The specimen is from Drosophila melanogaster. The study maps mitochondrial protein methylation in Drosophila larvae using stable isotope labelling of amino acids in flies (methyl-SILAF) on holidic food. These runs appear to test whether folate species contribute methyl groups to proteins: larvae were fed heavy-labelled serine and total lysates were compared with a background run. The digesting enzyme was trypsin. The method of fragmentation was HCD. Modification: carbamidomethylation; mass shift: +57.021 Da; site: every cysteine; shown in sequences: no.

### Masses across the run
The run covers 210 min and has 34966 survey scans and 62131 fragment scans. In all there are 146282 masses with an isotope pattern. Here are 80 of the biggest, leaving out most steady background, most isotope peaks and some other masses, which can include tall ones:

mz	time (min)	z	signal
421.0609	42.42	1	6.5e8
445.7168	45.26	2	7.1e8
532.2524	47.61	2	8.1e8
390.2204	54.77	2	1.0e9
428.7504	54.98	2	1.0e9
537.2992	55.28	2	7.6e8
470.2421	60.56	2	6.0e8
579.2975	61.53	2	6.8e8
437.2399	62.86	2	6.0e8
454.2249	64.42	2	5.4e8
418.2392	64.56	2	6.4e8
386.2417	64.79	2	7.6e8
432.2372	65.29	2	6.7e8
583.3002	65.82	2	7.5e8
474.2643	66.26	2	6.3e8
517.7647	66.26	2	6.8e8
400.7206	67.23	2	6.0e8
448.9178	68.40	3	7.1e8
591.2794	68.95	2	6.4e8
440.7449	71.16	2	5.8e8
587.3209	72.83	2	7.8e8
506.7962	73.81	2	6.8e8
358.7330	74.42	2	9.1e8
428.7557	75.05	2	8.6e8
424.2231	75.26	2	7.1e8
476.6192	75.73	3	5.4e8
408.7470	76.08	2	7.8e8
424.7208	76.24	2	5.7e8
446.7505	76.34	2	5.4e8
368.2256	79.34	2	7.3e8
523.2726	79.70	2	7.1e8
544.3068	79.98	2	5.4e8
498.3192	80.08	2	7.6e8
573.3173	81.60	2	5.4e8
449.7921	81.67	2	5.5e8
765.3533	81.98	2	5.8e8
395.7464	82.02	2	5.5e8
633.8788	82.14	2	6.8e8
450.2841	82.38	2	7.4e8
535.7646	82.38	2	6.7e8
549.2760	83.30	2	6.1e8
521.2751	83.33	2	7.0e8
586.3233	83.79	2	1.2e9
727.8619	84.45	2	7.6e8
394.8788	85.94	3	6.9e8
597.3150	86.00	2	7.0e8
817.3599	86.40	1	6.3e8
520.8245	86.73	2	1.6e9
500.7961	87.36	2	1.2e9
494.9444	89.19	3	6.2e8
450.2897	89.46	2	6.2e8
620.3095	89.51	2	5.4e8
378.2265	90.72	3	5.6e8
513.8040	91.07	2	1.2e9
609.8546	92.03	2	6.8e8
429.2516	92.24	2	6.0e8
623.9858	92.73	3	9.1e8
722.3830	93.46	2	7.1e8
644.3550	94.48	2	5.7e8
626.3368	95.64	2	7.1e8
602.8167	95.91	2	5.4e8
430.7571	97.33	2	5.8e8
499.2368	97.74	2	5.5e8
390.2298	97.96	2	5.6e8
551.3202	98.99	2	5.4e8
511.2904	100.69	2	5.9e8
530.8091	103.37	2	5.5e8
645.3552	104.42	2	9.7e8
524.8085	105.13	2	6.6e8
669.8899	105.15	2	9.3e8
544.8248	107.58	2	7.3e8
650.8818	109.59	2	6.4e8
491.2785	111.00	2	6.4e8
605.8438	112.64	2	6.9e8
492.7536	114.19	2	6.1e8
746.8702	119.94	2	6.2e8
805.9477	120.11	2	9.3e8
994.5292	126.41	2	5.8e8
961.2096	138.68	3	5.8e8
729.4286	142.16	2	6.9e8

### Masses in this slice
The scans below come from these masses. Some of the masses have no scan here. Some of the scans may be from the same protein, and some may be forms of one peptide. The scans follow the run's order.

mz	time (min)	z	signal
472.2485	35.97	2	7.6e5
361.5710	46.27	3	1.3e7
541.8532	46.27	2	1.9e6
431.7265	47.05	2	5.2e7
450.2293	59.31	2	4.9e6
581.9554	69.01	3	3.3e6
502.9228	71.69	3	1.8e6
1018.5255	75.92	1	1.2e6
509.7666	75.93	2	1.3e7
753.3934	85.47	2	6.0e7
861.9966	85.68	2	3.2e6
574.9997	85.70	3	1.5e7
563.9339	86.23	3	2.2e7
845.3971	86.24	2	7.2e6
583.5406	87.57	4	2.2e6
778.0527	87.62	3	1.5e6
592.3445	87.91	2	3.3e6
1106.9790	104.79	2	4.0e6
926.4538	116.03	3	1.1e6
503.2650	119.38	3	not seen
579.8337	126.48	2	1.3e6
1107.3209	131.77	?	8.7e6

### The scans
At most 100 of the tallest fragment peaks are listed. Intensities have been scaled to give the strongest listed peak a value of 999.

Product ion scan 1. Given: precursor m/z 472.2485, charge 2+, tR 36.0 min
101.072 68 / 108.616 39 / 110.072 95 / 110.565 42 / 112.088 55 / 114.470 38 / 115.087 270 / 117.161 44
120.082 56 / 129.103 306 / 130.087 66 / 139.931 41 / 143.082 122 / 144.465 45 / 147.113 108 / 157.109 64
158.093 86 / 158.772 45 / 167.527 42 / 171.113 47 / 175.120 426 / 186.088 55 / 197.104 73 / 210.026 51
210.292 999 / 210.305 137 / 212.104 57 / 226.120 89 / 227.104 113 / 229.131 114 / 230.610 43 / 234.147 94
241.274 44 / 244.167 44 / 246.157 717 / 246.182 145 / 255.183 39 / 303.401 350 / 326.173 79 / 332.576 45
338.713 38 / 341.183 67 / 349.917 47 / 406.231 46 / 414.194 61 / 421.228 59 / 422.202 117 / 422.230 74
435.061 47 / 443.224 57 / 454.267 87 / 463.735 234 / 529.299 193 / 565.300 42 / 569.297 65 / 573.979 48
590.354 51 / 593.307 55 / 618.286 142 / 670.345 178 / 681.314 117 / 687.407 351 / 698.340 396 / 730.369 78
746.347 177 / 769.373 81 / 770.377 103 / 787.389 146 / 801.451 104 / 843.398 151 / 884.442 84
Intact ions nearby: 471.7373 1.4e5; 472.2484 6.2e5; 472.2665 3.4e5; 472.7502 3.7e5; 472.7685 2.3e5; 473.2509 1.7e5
Identified fragments: imm(H) at 110.07, imm(R-NH3) at 112.09, imm(F) at 120.08, y1-H2O at 157.11, y1-NH3 at 158.09, y1 at 175.12, b2-NH3 at 197.10, y2-NH3 at 229.13, y2 at 246.16, b4 at 422.23, p-NH3 2+ at 463.74, b5 at 569.30, y5 at 593.31, a6 at 670.35, b6-NH3 at 681.31, b6 at 698.34, y6 at 730.37, b7 at 769.37, y7 at 787.39
Peptide matches:
1) RGHAFEAR, probability 99%

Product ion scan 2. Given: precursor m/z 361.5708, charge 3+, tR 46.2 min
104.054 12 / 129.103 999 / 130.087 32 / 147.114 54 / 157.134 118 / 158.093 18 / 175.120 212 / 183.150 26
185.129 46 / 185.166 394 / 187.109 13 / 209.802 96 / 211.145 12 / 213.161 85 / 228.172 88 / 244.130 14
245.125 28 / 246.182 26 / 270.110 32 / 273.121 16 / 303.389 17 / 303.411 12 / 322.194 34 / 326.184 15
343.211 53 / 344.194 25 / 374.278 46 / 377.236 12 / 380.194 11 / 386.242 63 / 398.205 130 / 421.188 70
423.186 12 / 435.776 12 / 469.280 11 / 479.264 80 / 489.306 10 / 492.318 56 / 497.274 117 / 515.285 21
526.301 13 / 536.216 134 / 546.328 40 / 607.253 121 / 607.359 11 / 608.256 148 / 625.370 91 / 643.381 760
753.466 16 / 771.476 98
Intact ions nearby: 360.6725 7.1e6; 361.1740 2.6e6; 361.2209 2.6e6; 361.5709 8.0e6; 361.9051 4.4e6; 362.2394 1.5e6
Identified fragments: y1-H2O at 129.10, y1-NH3 at 130.09, y1 at 147.11, a2 at 185.17, b2 at 213.16, y2-H2O at 228.17, internal-DK at 244.13, y2 at 246.18, internal-PGD at 270.11, y6 2+ at 322.19, y3 at 374.28, y7-H2O 2+ at 377.24, y7 2+ at 386.24, internal-KPGD at 398.21, y8 2+ at 435.78, y4 at 489.31, y9 2+ at 492.32, internal-PGDKV at 497.27, y5 at 546.33, y6-H2O at 625.37, y6 at 643.38, y7-H2O at 753.47, y7 at 771.48
Peptide matches:
1) VLVKPGDKVK, probability 99%

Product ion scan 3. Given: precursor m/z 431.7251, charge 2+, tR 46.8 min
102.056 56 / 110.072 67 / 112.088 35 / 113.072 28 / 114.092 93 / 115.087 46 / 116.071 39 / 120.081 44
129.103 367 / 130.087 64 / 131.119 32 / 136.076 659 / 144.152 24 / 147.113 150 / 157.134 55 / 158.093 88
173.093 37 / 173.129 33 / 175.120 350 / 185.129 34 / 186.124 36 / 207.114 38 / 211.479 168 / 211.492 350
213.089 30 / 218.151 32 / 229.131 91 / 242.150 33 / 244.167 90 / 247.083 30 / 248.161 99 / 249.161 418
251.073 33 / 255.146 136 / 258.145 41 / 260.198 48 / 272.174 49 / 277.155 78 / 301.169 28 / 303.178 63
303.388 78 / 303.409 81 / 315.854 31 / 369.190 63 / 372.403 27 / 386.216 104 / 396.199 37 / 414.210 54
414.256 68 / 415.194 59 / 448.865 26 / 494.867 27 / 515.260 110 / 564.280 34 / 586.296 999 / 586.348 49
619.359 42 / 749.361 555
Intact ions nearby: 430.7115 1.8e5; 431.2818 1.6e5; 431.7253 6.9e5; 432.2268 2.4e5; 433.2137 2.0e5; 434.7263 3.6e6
Identified fragments: imm(E) at 102.06, imm(R-NH3) at 112.09, imm(Y) at 136.08, y1-NH3 at 158.09, y1 at 175.12, a2 at 249.16, y2-NH3 at 255.15, y2 at 272.17, b2 at 277.16, y3-NH3 at 369.19, y3 at 386.22, y4 at 515.26, y5 at 586.30, y6 at 749.36
Peptide matches:
1) IYAENPR, probability 99%

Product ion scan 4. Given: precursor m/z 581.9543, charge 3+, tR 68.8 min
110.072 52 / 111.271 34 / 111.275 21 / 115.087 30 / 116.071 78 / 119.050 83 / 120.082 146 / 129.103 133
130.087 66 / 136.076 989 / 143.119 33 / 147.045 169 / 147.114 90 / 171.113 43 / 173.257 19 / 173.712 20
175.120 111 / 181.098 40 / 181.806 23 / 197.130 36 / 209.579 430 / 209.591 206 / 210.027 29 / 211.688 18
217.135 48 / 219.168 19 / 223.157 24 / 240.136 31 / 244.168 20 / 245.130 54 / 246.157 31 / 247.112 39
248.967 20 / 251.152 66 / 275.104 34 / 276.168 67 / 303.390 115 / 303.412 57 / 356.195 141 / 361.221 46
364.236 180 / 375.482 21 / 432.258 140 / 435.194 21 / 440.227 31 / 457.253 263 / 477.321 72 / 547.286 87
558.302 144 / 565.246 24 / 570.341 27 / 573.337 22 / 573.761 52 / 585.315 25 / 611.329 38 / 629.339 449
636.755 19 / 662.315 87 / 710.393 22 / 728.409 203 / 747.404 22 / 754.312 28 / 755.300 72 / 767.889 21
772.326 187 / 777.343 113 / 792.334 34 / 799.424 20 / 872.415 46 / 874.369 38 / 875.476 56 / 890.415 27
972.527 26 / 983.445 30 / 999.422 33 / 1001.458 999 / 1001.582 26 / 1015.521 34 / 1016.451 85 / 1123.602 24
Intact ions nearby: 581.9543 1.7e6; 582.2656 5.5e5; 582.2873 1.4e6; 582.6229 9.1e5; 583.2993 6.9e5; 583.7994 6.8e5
Identified fragments: imm(F) at 120.08, y1 at 175.12, y2 at 246.16, y7-NH3 2+ at 356.20, b8 2+ at 435.19, y4-NH3 at 440.23, y4 at 457.25, y5 at 558.30, y6-H2O at 611.33, y6 at 629.34, y7-H2O at 710.39, y7 at 728.41, b7-H2O at 754.31, b7-NH3 at 755.30, b7 at 772.33, y8 at 875.48, y9 at 972.53, b9-NH3 at 999.42, b9 at 1016.45
Peptide matches:
1) NGNKDQDPFVATPNAR, probability 99%

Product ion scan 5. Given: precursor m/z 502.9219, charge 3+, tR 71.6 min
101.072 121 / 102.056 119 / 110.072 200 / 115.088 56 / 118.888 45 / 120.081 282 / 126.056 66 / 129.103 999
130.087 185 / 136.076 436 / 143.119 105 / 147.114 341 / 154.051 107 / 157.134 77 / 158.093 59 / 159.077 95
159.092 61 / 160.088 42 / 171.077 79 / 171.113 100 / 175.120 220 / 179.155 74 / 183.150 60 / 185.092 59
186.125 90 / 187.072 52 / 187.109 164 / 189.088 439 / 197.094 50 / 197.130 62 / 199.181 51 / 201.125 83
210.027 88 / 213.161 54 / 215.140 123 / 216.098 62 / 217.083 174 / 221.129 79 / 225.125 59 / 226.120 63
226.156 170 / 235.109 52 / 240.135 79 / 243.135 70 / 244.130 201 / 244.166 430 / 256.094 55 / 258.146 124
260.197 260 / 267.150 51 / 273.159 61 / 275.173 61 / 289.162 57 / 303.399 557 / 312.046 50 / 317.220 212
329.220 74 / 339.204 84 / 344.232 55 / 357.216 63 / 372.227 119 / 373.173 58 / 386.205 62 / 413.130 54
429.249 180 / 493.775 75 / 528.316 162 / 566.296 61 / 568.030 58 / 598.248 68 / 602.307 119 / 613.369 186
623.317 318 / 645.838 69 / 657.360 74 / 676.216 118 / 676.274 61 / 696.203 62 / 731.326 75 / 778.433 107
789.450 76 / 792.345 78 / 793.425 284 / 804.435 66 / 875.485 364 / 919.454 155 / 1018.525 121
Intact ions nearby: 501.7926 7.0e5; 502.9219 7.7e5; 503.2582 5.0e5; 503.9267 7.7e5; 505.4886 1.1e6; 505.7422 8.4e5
Identified fragments: imm(Q) at 101.07, imm(E) at 102.06, imm(F) at 120.08, y1-H2O at 129.10, y1-NH3 at 130.09, y1 at 147.11, a2 at 189.09, b2 at 217.08, y2-H2O at 226.16, y2 at 244.17, internal-SGK at 273.16, y3 at 372.23, y4 at 429.25, y5 at 528.32, y12 2+ at 645.84, y6 at 657.36, y7 at 804.44, y8 at 919.45, y9 at 1018.53
Peptide matches:
1) SESGKVDFEVGQPK, probability 99%

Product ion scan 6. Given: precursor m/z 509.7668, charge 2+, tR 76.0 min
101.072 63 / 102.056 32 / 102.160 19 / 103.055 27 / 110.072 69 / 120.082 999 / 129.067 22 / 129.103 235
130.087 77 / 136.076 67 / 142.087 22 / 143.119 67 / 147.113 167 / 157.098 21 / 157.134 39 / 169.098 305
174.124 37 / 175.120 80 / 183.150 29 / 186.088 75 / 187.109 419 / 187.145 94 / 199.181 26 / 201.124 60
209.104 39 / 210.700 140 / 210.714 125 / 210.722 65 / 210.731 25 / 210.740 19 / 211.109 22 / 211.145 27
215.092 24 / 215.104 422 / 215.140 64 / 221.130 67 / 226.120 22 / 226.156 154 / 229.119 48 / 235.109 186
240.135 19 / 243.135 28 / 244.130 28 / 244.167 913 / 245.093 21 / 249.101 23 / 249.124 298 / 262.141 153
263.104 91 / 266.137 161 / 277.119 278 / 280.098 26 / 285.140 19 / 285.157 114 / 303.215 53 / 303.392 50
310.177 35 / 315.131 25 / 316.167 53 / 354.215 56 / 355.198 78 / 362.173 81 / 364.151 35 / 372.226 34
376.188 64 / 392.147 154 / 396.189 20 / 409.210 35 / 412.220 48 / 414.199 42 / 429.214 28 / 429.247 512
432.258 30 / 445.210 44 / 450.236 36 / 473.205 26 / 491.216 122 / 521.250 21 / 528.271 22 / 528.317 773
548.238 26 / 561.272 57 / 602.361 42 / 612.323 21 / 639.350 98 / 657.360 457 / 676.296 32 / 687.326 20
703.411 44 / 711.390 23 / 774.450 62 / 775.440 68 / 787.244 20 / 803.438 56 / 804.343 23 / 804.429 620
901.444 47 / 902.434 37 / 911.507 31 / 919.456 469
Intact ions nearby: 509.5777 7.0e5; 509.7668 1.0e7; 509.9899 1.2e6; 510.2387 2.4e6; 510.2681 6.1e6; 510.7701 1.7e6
Compared with scan 5, the neutral mass is about 488.22 Da lighter. Shared peaks include scan 5's y1, y2, y3, y4, y5, y6, y7 and y8.
Identified fragments: imm(Q) at 101.07, imm(E) at 102.06, imm(F) at 120.08, y1-H2O at 129.10, y1-NH3 at 130.09, y1 at 147.11, internal-VG at 157.10, internal-GQ at 186.09, a2 at 187.11, internal-EV-CO at 201.12, internal-EV-H2O at 211.11, b2 at 215.10, internal-QP at 226.12, y2-H2O at 226.16, internal-EV at 229.12, internal-DF-CO at 235.11, y2 at 244.17, internal-FE-CO at 249.12, internal-DF at 263.10, internal-FE at 277.12, internal-VGQ at 285.16, y3-H2O at 354.22, y3-NH3 at 355.20, b3 at 362.17, y3 at 372.23, internal-FEV at 376.19, internal-DFE at 392.15, y4-NH3 at 412.22, internal-EVGQ at 414.20, y4 at 429.25, b4-H2O at 473.21, b4 at 491.22, y5 at 528.32, y6-H2O at 639.35, y6 at 657.36, y7 at 804.43, y8-H2O at 901.44, y8-NH3 at 902.43, y8 at 919.46
Peptide matches:
1) VDFEVGQPK, probability 99%

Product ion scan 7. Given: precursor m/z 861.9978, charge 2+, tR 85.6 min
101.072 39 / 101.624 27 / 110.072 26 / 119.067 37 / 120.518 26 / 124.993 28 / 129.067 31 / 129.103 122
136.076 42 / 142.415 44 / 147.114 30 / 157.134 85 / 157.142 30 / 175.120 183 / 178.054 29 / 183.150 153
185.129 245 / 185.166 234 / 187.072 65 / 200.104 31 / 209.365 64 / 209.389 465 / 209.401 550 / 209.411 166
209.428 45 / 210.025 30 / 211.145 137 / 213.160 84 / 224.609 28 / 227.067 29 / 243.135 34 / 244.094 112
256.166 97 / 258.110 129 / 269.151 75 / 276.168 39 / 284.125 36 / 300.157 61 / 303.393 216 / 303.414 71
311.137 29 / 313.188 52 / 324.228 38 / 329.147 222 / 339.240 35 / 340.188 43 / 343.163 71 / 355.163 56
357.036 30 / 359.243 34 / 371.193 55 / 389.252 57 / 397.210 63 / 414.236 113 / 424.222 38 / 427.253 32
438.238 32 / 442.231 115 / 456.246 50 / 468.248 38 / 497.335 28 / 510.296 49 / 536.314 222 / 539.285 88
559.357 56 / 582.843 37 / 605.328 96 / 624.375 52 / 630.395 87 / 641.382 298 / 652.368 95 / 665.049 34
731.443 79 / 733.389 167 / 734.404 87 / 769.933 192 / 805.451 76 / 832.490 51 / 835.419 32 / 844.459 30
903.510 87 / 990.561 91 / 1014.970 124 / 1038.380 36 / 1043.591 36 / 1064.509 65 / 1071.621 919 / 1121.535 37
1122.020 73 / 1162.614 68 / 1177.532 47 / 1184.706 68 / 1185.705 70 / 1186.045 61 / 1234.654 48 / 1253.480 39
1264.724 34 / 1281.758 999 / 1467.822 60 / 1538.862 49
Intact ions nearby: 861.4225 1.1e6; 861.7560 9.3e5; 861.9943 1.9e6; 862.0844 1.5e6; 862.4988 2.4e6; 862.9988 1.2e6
Identified fragments: imm(Q) at 101.07, internal-AG at 129.07, a2 at 157.13, y1 at 175.12, internal-PL-CO at 183.15, b2 at 185.13, internal-GE at 187.07, internal-AAG at 200.10, internal-PL at 211.15, internal-EI at 243.14, b3 at 256.17, internal-AGE at 258.11, y2 at 276.17, internal-GEP at 284.13, b4 at 313.19, internal-LPL at 324.23, internal-AAGE at 329.15, internal-PLK at 339.24, internal-EPL at 340.19, internal-AGEP at 355.16, y3 at 389.25, internal-GEPL at 397.21, a5 at 414.24, b5-H2O at 424.22, b5 at 442.23, y9 2+ at 536.31, b6 at 539.29, y5 at 605.33, a7 at 624.38, y11 2+ at 641.38, b7 at 652.37, y6 at 733.39, y14 2+ at 769.93, y15 2+ at 805.45, y7-NH3 at 844.46, y9 at 1071.62, y10 at 1184.71, y10 M+1 at 1185.71, y11-NH3 at 1264.72, y11 at 1281.76, y13 at 1467.82, y14 at 1538.86
Peptide matches:
1) IAAGEPLPLKQSEITR, probability 99%

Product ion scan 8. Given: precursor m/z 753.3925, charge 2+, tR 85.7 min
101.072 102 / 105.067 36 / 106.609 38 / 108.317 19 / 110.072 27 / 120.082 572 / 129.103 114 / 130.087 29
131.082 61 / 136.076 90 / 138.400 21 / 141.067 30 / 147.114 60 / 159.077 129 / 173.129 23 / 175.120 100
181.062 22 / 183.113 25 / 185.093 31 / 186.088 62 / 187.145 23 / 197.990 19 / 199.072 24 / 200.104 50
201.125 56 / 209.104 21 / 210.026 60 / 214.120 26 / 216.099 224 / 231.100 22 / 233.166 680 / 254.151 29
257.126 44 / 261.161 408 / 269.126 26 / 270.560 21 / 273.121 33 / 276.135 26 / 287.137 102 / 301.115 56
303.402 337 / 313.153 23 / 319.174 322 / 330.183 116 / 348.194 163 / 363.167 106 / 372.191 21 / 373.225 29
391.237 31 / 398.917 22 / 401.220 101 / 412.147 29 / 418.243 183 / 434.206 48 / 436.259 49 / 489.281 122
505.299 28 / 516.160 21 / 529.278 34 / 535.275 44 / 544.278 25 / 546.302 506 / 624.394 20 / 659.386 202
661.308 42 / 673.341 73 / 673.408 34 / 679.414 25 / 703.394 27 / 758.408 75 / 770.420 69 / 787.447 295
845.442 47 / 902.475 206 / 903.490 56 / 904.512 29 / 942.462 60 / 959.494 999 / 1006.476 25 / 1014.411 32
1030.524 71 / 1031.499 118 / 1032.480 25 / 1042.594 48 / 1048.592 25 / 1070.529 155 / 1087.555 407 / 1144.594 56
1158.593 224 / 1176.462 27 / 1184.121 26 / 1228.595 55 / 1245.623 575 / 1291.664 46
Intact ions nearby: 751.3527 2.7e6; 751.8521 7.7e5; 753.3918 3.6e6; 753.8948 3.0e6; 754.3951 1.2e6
Identified fragments: imm(Q) at 101.07, imm(F) at 120.08, internal-SA-CO at 131.08, internal-SA-H2O at 141.07, internal-SA at 159.08, internal-LS-CO at 173.13, y1 at 175.12, internal-LS-H2O at 183.11, internal-QG at 186.09, internal-AQ at 200.10, internal-LS at 201.13, a2 at 233.17, internal-AQG at 257.13, b2 at 261.16, internal-SAQ-H2O at 269.13, internal-SAQ at 287.14, internal-QGD at 301.12, y3 at 319.17, b3-H2O at 330.18, b3 at 348.19, b4-H2O at 401.22, y4 at 418.24, y5 at 489.28, b5-H2O at 529.28, y11-H2O 2+ at 535.28, y11 2+ at 544.28, y6 at 546.30, y7 at 659.39, y8-NH3 at 770.42, y8 at 787.45, y9 at 902.48, y10 at 959.49, b11-H2O at 1070.53, y11 at 1087.56, y12 at 1158.59, y13-NH3 at 1228.60, y13 at 1245.62
Peptide matches:
1) FLSAQGDQLGAVGSR, probability 99%

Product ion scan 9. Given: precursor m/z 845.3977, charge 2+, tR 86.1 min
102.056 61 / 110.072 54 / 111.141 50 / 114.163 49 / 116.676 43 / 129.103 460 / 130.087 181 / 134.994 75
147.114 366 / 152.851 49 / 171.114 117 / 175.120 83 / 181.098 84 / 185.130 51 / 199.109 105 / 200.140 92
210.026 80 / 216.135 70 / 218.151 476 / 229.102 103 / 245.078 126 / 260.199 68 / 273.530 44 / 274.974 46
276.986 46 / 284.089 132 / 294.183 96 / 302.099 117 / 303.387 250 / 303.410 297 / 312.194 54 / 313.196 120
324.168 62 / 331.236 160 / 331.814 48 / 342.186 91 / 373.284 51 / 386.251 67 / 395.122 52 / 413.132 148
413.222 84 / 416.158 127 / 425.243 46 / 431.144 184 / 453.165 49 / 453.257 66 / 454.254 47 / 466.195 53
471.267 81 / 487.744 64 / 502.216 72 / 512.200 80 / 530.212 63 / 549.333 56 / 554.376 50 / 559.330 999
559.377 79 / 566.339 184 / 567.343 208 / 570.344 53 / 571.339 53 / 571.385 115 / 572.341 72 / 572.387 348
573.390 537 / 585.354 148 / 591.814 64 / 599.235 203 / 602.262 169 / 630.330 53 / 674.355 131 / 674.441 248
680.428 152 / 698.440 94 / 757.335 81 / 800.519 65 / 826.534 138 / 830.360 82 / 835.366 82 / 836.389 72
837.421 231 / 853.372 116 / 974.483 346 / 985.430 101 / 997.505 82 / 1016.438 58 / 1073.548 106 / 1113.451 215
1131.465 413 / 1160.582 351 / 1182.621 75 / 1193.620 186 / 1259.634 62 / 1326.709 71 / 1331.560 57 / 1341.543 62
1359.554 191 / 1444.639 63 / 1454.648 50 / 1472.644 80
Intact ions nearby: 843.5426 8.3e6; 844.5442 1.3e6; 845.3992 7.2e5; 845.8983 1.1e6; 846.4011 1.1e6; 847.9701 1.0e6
Identified fragments: a1 at 102.06, imm(H) at 110.07, y1-H2O at 129.10, y1-NH3 at 130.09, y1 at 147.11, internal-IA at 185.13, y2-H2O at 200.14, y2 at 218.15, internal-PM at 229.10, internal-DE at 245.08, b3-H2O at 284.09, b3 at 302.10, internal-SVH at 324.17, y3 at 331.24, internal-PMI at 342.19, b4-H2O at 413.13, internal-PMIA at 413.22, internal-HYD at 416.16, b4 at 431.14, y8 2+ at 487.74, a5 at 502.22, b5-H2O at 512.20, b5 at 530.21, y5 at 559.33, b6-H2O at 599.24, y11 2+ at 630.33, y6 at 674.36, b8-H2O at 835.37, p-H2O 2+ at 836.39, y7 at 837.42, b8 at 853.37, y8 at 974.48, b9 at 1016.44, y9 at 1073.55, b10-H2O at 1113.45, b10 at 1131.47, y10 at 1160.58, a12 at 1331.56, b12-H2O at 1341.54, b12 at 1359.55, b13 at 1472.64
Peptide matches:
1) EGDEVSVHYDPMIAK, probability 99%

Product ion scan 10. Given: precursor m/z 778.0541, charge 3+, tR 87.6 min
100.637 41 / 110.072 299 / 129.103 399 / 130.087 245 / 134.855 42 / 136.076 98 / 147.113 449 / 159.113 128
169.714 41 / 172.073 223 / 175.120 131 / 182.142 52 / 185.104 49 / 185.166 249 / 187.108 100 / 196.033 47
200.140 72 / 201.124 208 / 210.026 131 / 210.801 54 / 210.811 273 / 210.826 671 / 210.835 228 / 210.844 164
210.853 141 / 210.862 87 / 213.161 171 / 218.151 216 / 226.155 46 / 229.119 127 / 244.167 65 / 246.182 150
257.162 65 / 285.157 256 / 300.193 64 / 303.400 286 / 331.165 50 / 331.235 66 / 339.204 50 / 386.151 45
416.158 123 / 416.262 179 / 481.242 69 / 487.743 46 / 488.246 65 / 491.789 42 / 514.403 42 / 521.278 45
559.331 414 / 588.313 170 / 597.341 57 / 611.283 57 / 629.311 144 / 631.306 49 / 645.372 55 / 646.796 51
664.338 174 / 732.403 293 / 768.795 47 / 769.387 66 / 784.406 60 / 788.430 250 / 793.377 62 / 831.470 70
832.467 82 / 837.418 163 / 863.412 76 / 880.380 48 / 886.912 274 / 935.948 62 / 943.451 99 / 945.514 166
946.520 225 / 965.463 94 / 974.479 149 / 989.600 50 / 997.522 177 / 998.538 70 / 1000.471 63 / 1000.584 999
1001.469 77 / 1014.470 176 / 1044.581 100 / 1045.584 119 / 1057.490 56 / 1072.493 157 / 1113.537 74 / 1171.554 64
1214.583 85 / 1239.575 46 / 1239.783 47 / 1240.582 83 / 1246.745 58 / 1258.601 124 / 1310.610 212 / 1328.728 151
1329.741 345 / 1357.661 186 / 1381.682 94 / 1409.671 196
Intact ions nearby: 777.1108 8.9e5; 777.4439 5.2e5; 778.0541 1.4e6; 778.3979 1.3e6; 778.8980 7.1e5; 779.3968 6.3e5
Identified fragments: imm(H) at 110.07, y1-H2O at 129.10, y1-NH3 at 130.09, imm(Y) at 136.08, y1 at 147.11, y2-H2O at 200.14, a2 at 201.12, y2 at 218.15, b2 at 229.12, y3 at 331.24, internal-HYD at 416.16, y8 2+ at 487.74, y8 2+ M+1 at 488.25, y5 at 559.33, y7 at 837.42, b16 2+ at 886.91, b9 at 943.45, y8 at 974.48, b19 2+ at 1057.49, b10 at 1072.49, b11 at 1171.55, b12-H2O at 1240.58, b12 at 1258.60, b13 at 1357.66
Peptide matches:
1) VETGVREGDEVSVHYDPMIAK at M+1, probability 99%

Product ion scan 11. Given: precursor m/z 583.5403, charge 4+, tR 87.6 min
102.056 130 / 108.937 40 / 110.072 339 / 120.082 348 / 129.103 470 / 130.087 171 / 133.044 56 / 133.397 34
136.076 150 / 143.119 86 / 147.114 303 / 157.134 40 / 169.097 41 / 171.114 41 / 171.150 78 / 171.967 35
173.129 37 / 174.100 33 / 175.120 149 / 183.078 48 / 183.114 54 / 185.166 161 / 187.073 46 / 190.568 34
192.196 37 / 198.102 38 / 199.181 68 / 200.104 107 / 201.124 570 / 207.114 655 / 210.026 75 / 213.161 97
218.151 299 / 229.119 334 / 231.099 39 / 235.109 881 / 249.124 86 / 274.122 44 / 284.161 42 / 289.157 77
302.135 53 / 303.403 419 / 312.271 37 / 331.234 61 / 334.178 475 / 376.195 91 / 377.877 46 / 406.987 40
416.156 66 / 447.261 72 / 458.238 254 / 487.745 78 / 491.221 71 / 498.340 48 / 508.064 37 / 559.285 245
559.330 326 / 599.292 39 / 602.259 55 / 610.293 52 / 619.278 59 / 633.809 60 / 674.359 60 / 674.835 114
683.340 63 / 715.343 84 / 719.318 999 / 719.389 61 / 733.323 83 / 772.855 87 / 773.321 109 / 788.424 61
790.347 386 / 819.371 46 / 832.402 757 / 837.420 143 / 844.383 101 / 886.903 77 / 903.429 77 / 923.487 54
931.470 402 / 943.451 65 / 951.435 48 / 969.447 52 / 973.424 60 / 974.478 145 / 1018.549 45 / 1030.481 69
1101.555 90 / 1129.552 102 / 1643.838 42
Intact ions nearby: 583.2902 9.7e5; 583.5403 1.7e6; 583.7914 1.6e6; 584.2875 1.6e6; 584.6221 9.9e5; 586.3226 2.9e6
Compared with scan 9, this peptide measures about 641.35 Da heavier. Recurring here: scan 9's y1, y2, y3, y5, y6, y7, y8 and y8 2+. Moved by the same mass: scan 9's b3 to 943.45 (b9 here).
Identified fragments: imm(E) at 102.06, imm(H) at 110.07, y1-H2O at 129.10, y1-NH3 at 130.09, imm(Y) at 136.08, y1 at 147.11, a2 at 201.12, y2 at 218.15, b2 at 229.12, y3 at 331.23, internal-HYD at 416.16, y8 2+ at 487.75, y5 at 559.33, y6 at 674.36, y7 at 837.42, b16 2+ at 886.90, b9 at 943.45, y8 at 974.48
Peptide matches:
1) VETGVREGDEVSVHYDPMIAK, probability 90%
Further peaks fit a co-eluting peptide: SFVICTPGER/2 at m/z 583.29, with y1 at 175.12, b2 at 235.11, b3 at 334.18, b4 at 447.26, y4 at 458.24, y5 at 559.29, y6 at 719.32, y7 at 832.40, y8 at 931.47

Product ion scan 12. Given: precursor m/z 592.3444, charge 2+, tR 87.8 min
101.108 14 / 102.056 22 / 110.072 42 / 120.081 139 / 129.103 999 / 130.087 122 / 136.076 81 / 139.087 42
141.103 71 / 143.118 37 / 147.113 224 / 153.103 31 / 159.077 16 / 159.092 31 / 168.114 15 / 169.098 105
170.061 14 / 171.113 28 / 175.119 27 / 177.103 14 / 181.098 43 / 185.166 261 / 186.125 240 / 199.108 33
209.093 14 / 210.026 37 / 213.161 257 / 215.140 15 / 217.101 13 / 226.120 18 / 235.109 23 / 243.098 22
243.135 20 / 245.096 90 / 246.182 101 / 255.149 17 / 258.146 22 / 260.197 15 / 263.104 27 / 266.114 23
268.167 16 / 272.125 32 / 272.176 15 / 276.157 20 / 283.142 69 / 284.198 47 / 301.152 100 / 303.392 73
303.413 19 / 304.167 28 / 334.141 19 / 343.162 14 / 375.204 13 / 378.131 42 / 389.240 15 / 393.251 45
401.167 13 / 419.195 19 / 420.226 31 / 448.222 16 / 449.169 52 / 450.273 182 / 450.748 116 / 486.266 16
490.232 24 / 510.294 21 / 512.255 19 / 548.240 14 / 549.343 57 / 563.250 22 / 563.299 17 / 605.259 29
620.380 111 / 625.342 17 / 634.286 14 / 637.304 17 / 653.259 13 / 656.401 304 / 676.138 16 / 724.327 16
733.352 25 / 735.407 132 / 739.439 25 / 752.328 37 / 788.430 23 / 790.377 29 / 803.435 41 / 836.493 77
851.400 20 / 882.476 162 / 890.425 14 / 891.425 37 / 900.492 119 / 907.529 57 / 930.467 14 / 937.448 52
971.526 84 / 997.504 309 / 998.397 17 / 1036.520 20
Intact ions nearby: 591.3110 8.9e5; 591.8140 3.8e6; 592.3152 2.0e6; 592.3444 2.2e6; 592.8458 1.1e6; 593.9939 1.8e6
Identified fragments: imm(K) at 101.11, imm(E) at 102.06, y1-H2O at 129.10, y1-NH3 at 130.09, y1 at 147.11, a2 at 185.17, b2 at 213.16, y2-H2O at 258.15, internal-VAP at 268.17, y2 at 276.16, b3 at 284.20, y3 at 389.24, y8 2+ at 450.75, y9 2+ at 486.27, internal-PGILE at 510.29, internal-PM[Oxidation]PGI at 512.26, b6 at 625.34, y6 at 656.40, y7-CH4SO at 739.44, y7 at 803.44, y8-CH4SO at 836.49, y8-H2O at 882.48, y8 at 900.49, y9-CH4SO at 907.53, y9 at 971.53
Peptide matches:
1) IVAPM[Oxidation]PGILEK, probability 99%

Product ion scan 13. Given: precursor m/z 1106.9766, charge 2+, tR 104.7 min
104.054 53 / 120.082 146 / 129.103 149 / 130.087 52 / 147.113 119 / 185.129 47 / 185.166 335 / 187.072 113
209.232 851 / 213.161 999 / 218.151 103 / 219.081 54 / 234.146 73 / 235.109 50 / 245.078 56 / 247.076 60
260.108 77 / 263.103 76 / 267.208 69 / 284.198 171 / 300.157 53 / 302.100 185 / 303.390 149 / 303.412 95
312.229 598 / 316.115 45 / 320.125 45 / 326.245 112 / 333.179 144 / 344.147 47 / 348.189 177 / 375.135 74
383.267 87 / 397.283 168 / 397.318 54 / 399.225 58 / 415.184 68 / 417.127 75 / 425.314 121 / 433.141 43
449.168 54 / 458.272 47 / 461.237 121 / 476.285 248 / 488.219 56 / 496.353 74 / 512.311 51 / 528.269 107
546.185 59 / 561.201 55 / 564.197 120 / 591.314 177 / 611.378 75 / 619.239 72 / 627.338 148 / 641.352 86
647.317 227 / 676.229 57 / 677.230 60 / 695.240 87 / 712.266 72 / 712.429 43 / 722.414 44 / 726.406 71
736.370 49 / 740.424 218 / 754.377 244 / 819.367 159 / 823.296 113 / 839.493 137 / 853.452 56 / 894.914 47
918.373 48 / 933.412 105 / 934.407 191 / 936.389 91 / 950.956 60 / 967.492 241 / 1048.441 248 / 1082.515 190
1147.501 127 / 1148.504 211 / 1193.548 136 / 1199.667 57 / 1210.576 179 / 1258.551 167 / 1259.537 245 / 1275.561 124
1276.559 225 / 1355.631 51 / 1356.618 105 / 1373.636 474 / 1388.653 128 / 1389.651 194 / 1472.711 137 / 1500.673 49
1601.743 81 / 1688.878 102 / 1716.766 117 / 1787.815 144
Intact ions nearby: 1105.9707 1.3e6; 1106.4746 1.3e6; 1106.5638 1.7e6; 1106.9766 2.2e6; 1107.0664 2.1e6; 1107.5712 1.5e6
Identified fragments: imm(M) at 104.05, imm(F) at 120.08, y1-H2O at 129.10, y1-NH3 at 130.09, y1 at 147.11, y2 at 218.15, a2 at 235.11, b2 at 263.10, internal-DGE at 302.10, b3 at 320.13, y3 at 333.18, internal-DMQ at 375.14, internal-DGED at 417.13, internal-GEDM at 433.14, b4 at 449.17, y4 at 461.24, internal-DMQI at 488.22, b5-H2O at 546.19, b5 at 564.20, y5 at 647.32, b6-H2O at 677.23, b6 at 695.24, y7 at 819.37, b7 at 823.30, b8-H2O at 918.37, y8 at 933.41, y8 M+1 at 934.41, b8 at 936.39, y9 at 1048.44, y10 at 1147.50, y10 M+1 at 1148.50, y11-NH3 at 1258.55, y11 at 1275.56, y11 M+1 at 1276.56, y12 at 1388.65, y12 M+1 at 1389.65
Peptide matches:
1) FDGEDMQIQVDNGDWQDAK at M+2, probability 99%

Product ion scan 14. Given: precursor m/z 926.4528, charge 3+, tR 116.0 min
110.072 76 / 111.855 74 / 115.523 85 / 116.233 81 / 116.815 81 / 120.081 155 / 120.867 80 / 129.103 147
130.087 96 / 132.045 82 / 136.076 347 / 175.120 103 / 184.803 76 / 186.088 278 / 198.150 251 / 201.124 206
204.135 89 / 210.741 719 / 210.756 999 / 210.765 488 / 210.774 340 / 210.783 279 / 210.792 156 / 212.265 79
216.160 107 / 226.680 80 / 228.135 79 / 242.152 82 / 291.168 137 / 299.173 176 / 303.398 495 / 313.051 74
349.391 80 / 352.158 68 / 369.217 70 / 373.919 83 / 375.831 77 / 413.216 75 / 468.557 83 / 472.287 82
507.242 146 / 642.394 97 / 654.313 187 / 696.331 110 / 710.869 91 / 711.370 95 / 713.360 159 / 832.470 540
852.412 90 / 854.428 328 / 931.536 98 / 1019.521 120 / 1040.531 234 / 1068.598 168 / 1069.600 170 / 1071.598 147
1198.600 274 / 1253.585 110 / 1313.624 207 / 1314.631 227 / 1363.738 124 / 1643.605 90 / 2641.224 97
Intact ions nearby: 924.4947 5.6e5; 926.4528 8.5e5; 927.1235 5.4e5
Identified fragments: imm(F) at 120.08, y1-H2O at 129.10, y1-NH3 at 130.09, imm(Y) at 136.08, b2 at 186.09, y2 at 204.14, y3 at 291.17, b3 at 299.17, b4 at 413.22, y5 at 507.24, y6 at 654.31, b7-NH3 at 696.33, b7 at 713.36, y8 at 854.43, y10 at 1040.53, y12 at 1198.60, y13 at 1313.62, y13 M+1 at 1314.63
Peptide matches:
1) ANINSNVTTYNASIDGTSVSLFSESGK at M+1, probability 85%

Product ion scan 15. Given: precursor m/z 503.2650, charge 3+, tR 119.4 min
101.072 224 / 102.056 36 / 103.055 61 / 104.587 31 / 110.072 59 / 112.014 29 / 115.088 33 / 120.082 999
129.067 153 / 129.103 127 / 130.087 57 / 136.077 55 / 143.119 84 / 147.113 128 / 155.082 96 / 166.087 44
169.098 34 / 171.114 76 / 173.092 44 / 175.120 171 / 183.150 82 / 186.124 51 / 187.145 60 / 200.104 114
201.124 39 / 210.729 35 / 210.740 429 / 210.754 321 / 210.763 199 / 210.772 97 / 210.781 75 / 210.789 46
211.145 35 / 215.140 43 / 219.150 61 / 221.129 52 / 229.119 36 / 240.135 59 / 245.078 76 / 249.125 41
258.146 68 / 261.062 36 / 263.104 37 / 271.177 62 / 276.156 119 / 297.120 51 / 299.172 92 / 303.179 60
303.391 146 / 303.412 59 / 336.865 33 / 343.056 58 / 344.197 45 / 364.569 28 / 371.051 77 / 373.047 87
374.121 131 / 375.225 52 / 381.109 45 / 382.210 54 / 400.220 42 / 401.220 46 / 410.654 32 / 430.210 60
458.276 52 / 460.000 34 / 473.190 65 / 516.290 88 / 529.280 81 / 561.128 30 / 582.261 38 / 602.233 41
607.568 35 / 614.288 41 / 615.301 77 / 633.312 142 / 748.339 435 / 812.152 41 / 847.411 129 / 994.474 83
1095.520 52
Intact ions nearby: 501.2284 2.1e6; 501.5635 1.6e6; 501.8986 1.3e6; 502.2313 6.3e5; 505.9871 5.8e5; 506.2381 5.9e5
Identified fragments: a2 at 101.07, imm(E) at 102.06, imm(F) at 120.08, b2 at 129.07, y1-H2O at 129.10, y1-NH3 at 130.09, y1 at 147.11, b3 at 200.10, y2-H2O at 258.15, a4 at 271.18, y2 at 276.16, b4 at 299.17, internal-DEE at 374.12, y3 at 375.23, internal-VDEE at 473.19, y5-H2O at 615.30, y5 at 633.31, y6 at 748.34, y7 at 847.41, y8 at 994.47, y9 at 1095.52
Peptide matches:
1) GAAVITFVDEEVEK at M+1, probability 99%

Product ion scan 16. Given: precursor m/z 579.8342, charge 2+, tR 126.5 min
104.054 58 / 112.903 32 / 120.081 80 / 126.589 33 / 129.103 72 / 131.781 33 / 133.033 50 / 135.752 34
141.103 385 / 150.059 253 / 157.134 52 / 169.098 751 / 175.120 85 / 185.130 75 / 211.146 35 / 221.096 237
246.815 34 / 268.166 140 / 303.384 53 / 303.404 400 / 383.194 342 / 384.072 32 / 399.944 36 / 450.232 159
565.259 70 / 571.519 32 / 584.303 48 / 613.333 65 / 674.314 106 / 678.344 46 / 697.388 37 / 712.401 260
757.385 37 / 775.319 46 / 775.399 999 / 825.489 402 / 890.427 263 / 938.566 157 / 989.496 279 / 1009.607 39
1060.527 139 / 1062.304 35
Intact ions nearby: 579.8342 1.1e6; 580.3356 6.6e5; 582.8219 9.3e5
Identified fragments: imm(M) at 104.05, y1 at 150.06, b2-NH3 at 169.10, y2 at 221.10, b6 at 613.33, b7 at 712.40, b8 at 825.49, b9 at 938.57, b10 at 1009.61
Peptide matches:
1) KGENLAVLIAM, probability 99%

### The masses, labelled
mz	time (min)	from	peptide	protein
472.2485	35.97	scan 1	RGHAFEAR	Mccc1
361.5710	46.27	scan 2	VLVKPGDKVK	Mccc1
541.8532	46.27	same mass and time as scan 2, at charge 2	VLVKPGDKVK	Mccc1
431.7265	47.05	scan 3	IYAENPR	Mccc1
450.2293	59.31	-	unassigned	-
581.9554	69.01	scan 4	NGNKDQDPFVATPNAR	Mccc1
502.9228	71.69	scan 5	SESGKVDFEVGQPK	Mccc1
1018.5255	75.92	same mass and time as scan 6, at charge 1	VDFEVGQPK	Mccc1
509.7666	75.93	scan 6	VDFEVGQPK	Mccc1
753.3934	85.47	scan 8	FLSAQGDQLGAVGSR	Mccc1
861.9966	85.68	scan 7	IAAGEPLPLKQSEITR	Mccc1
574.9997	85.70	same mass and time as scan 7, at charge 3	IAAGEPLPLKQSEITR	Mccc1
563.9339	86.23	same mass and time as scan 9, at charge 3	EGDEVSVHYDPMIAK	Mccc1
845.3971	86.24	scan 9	EGDEVSVHYDPMIAK	Mccc1
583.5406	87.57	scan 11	VETGVREGDEVSVHYDPMIAK	Mccc1
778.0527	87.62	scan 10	VETGVREGDEVSVHYDPMIAK at M+1	Mccc1
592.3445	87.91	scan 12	IVAPM[Oxidation]PGILEK	Mccc1
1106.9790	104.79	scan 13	FDGEDMQIQVDNGDWQDAK at M+2	Mccc1
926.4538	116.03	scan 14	ANINSNVTTYNASIDGTSVSLFSESGK at M+1	Mccc1
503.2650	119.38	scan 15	GAAVITFVDEEVEK at M+1	Mccc1
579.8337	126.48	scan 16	KGENLAVLIAM	Mccc1
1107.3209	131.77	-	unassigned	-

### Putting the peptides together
- Scans 1, 2, 3, 4, 5, 6, 7, 8, 9, 10, 11, 12, 13, 14, 15 and 16: 15 peptides of GM14617p (Mccc1, Q9V9T5). These scans cover residues 341-371, 395-415, 504-519, 543-561, 575-657 and 685-698 of its 698 residues.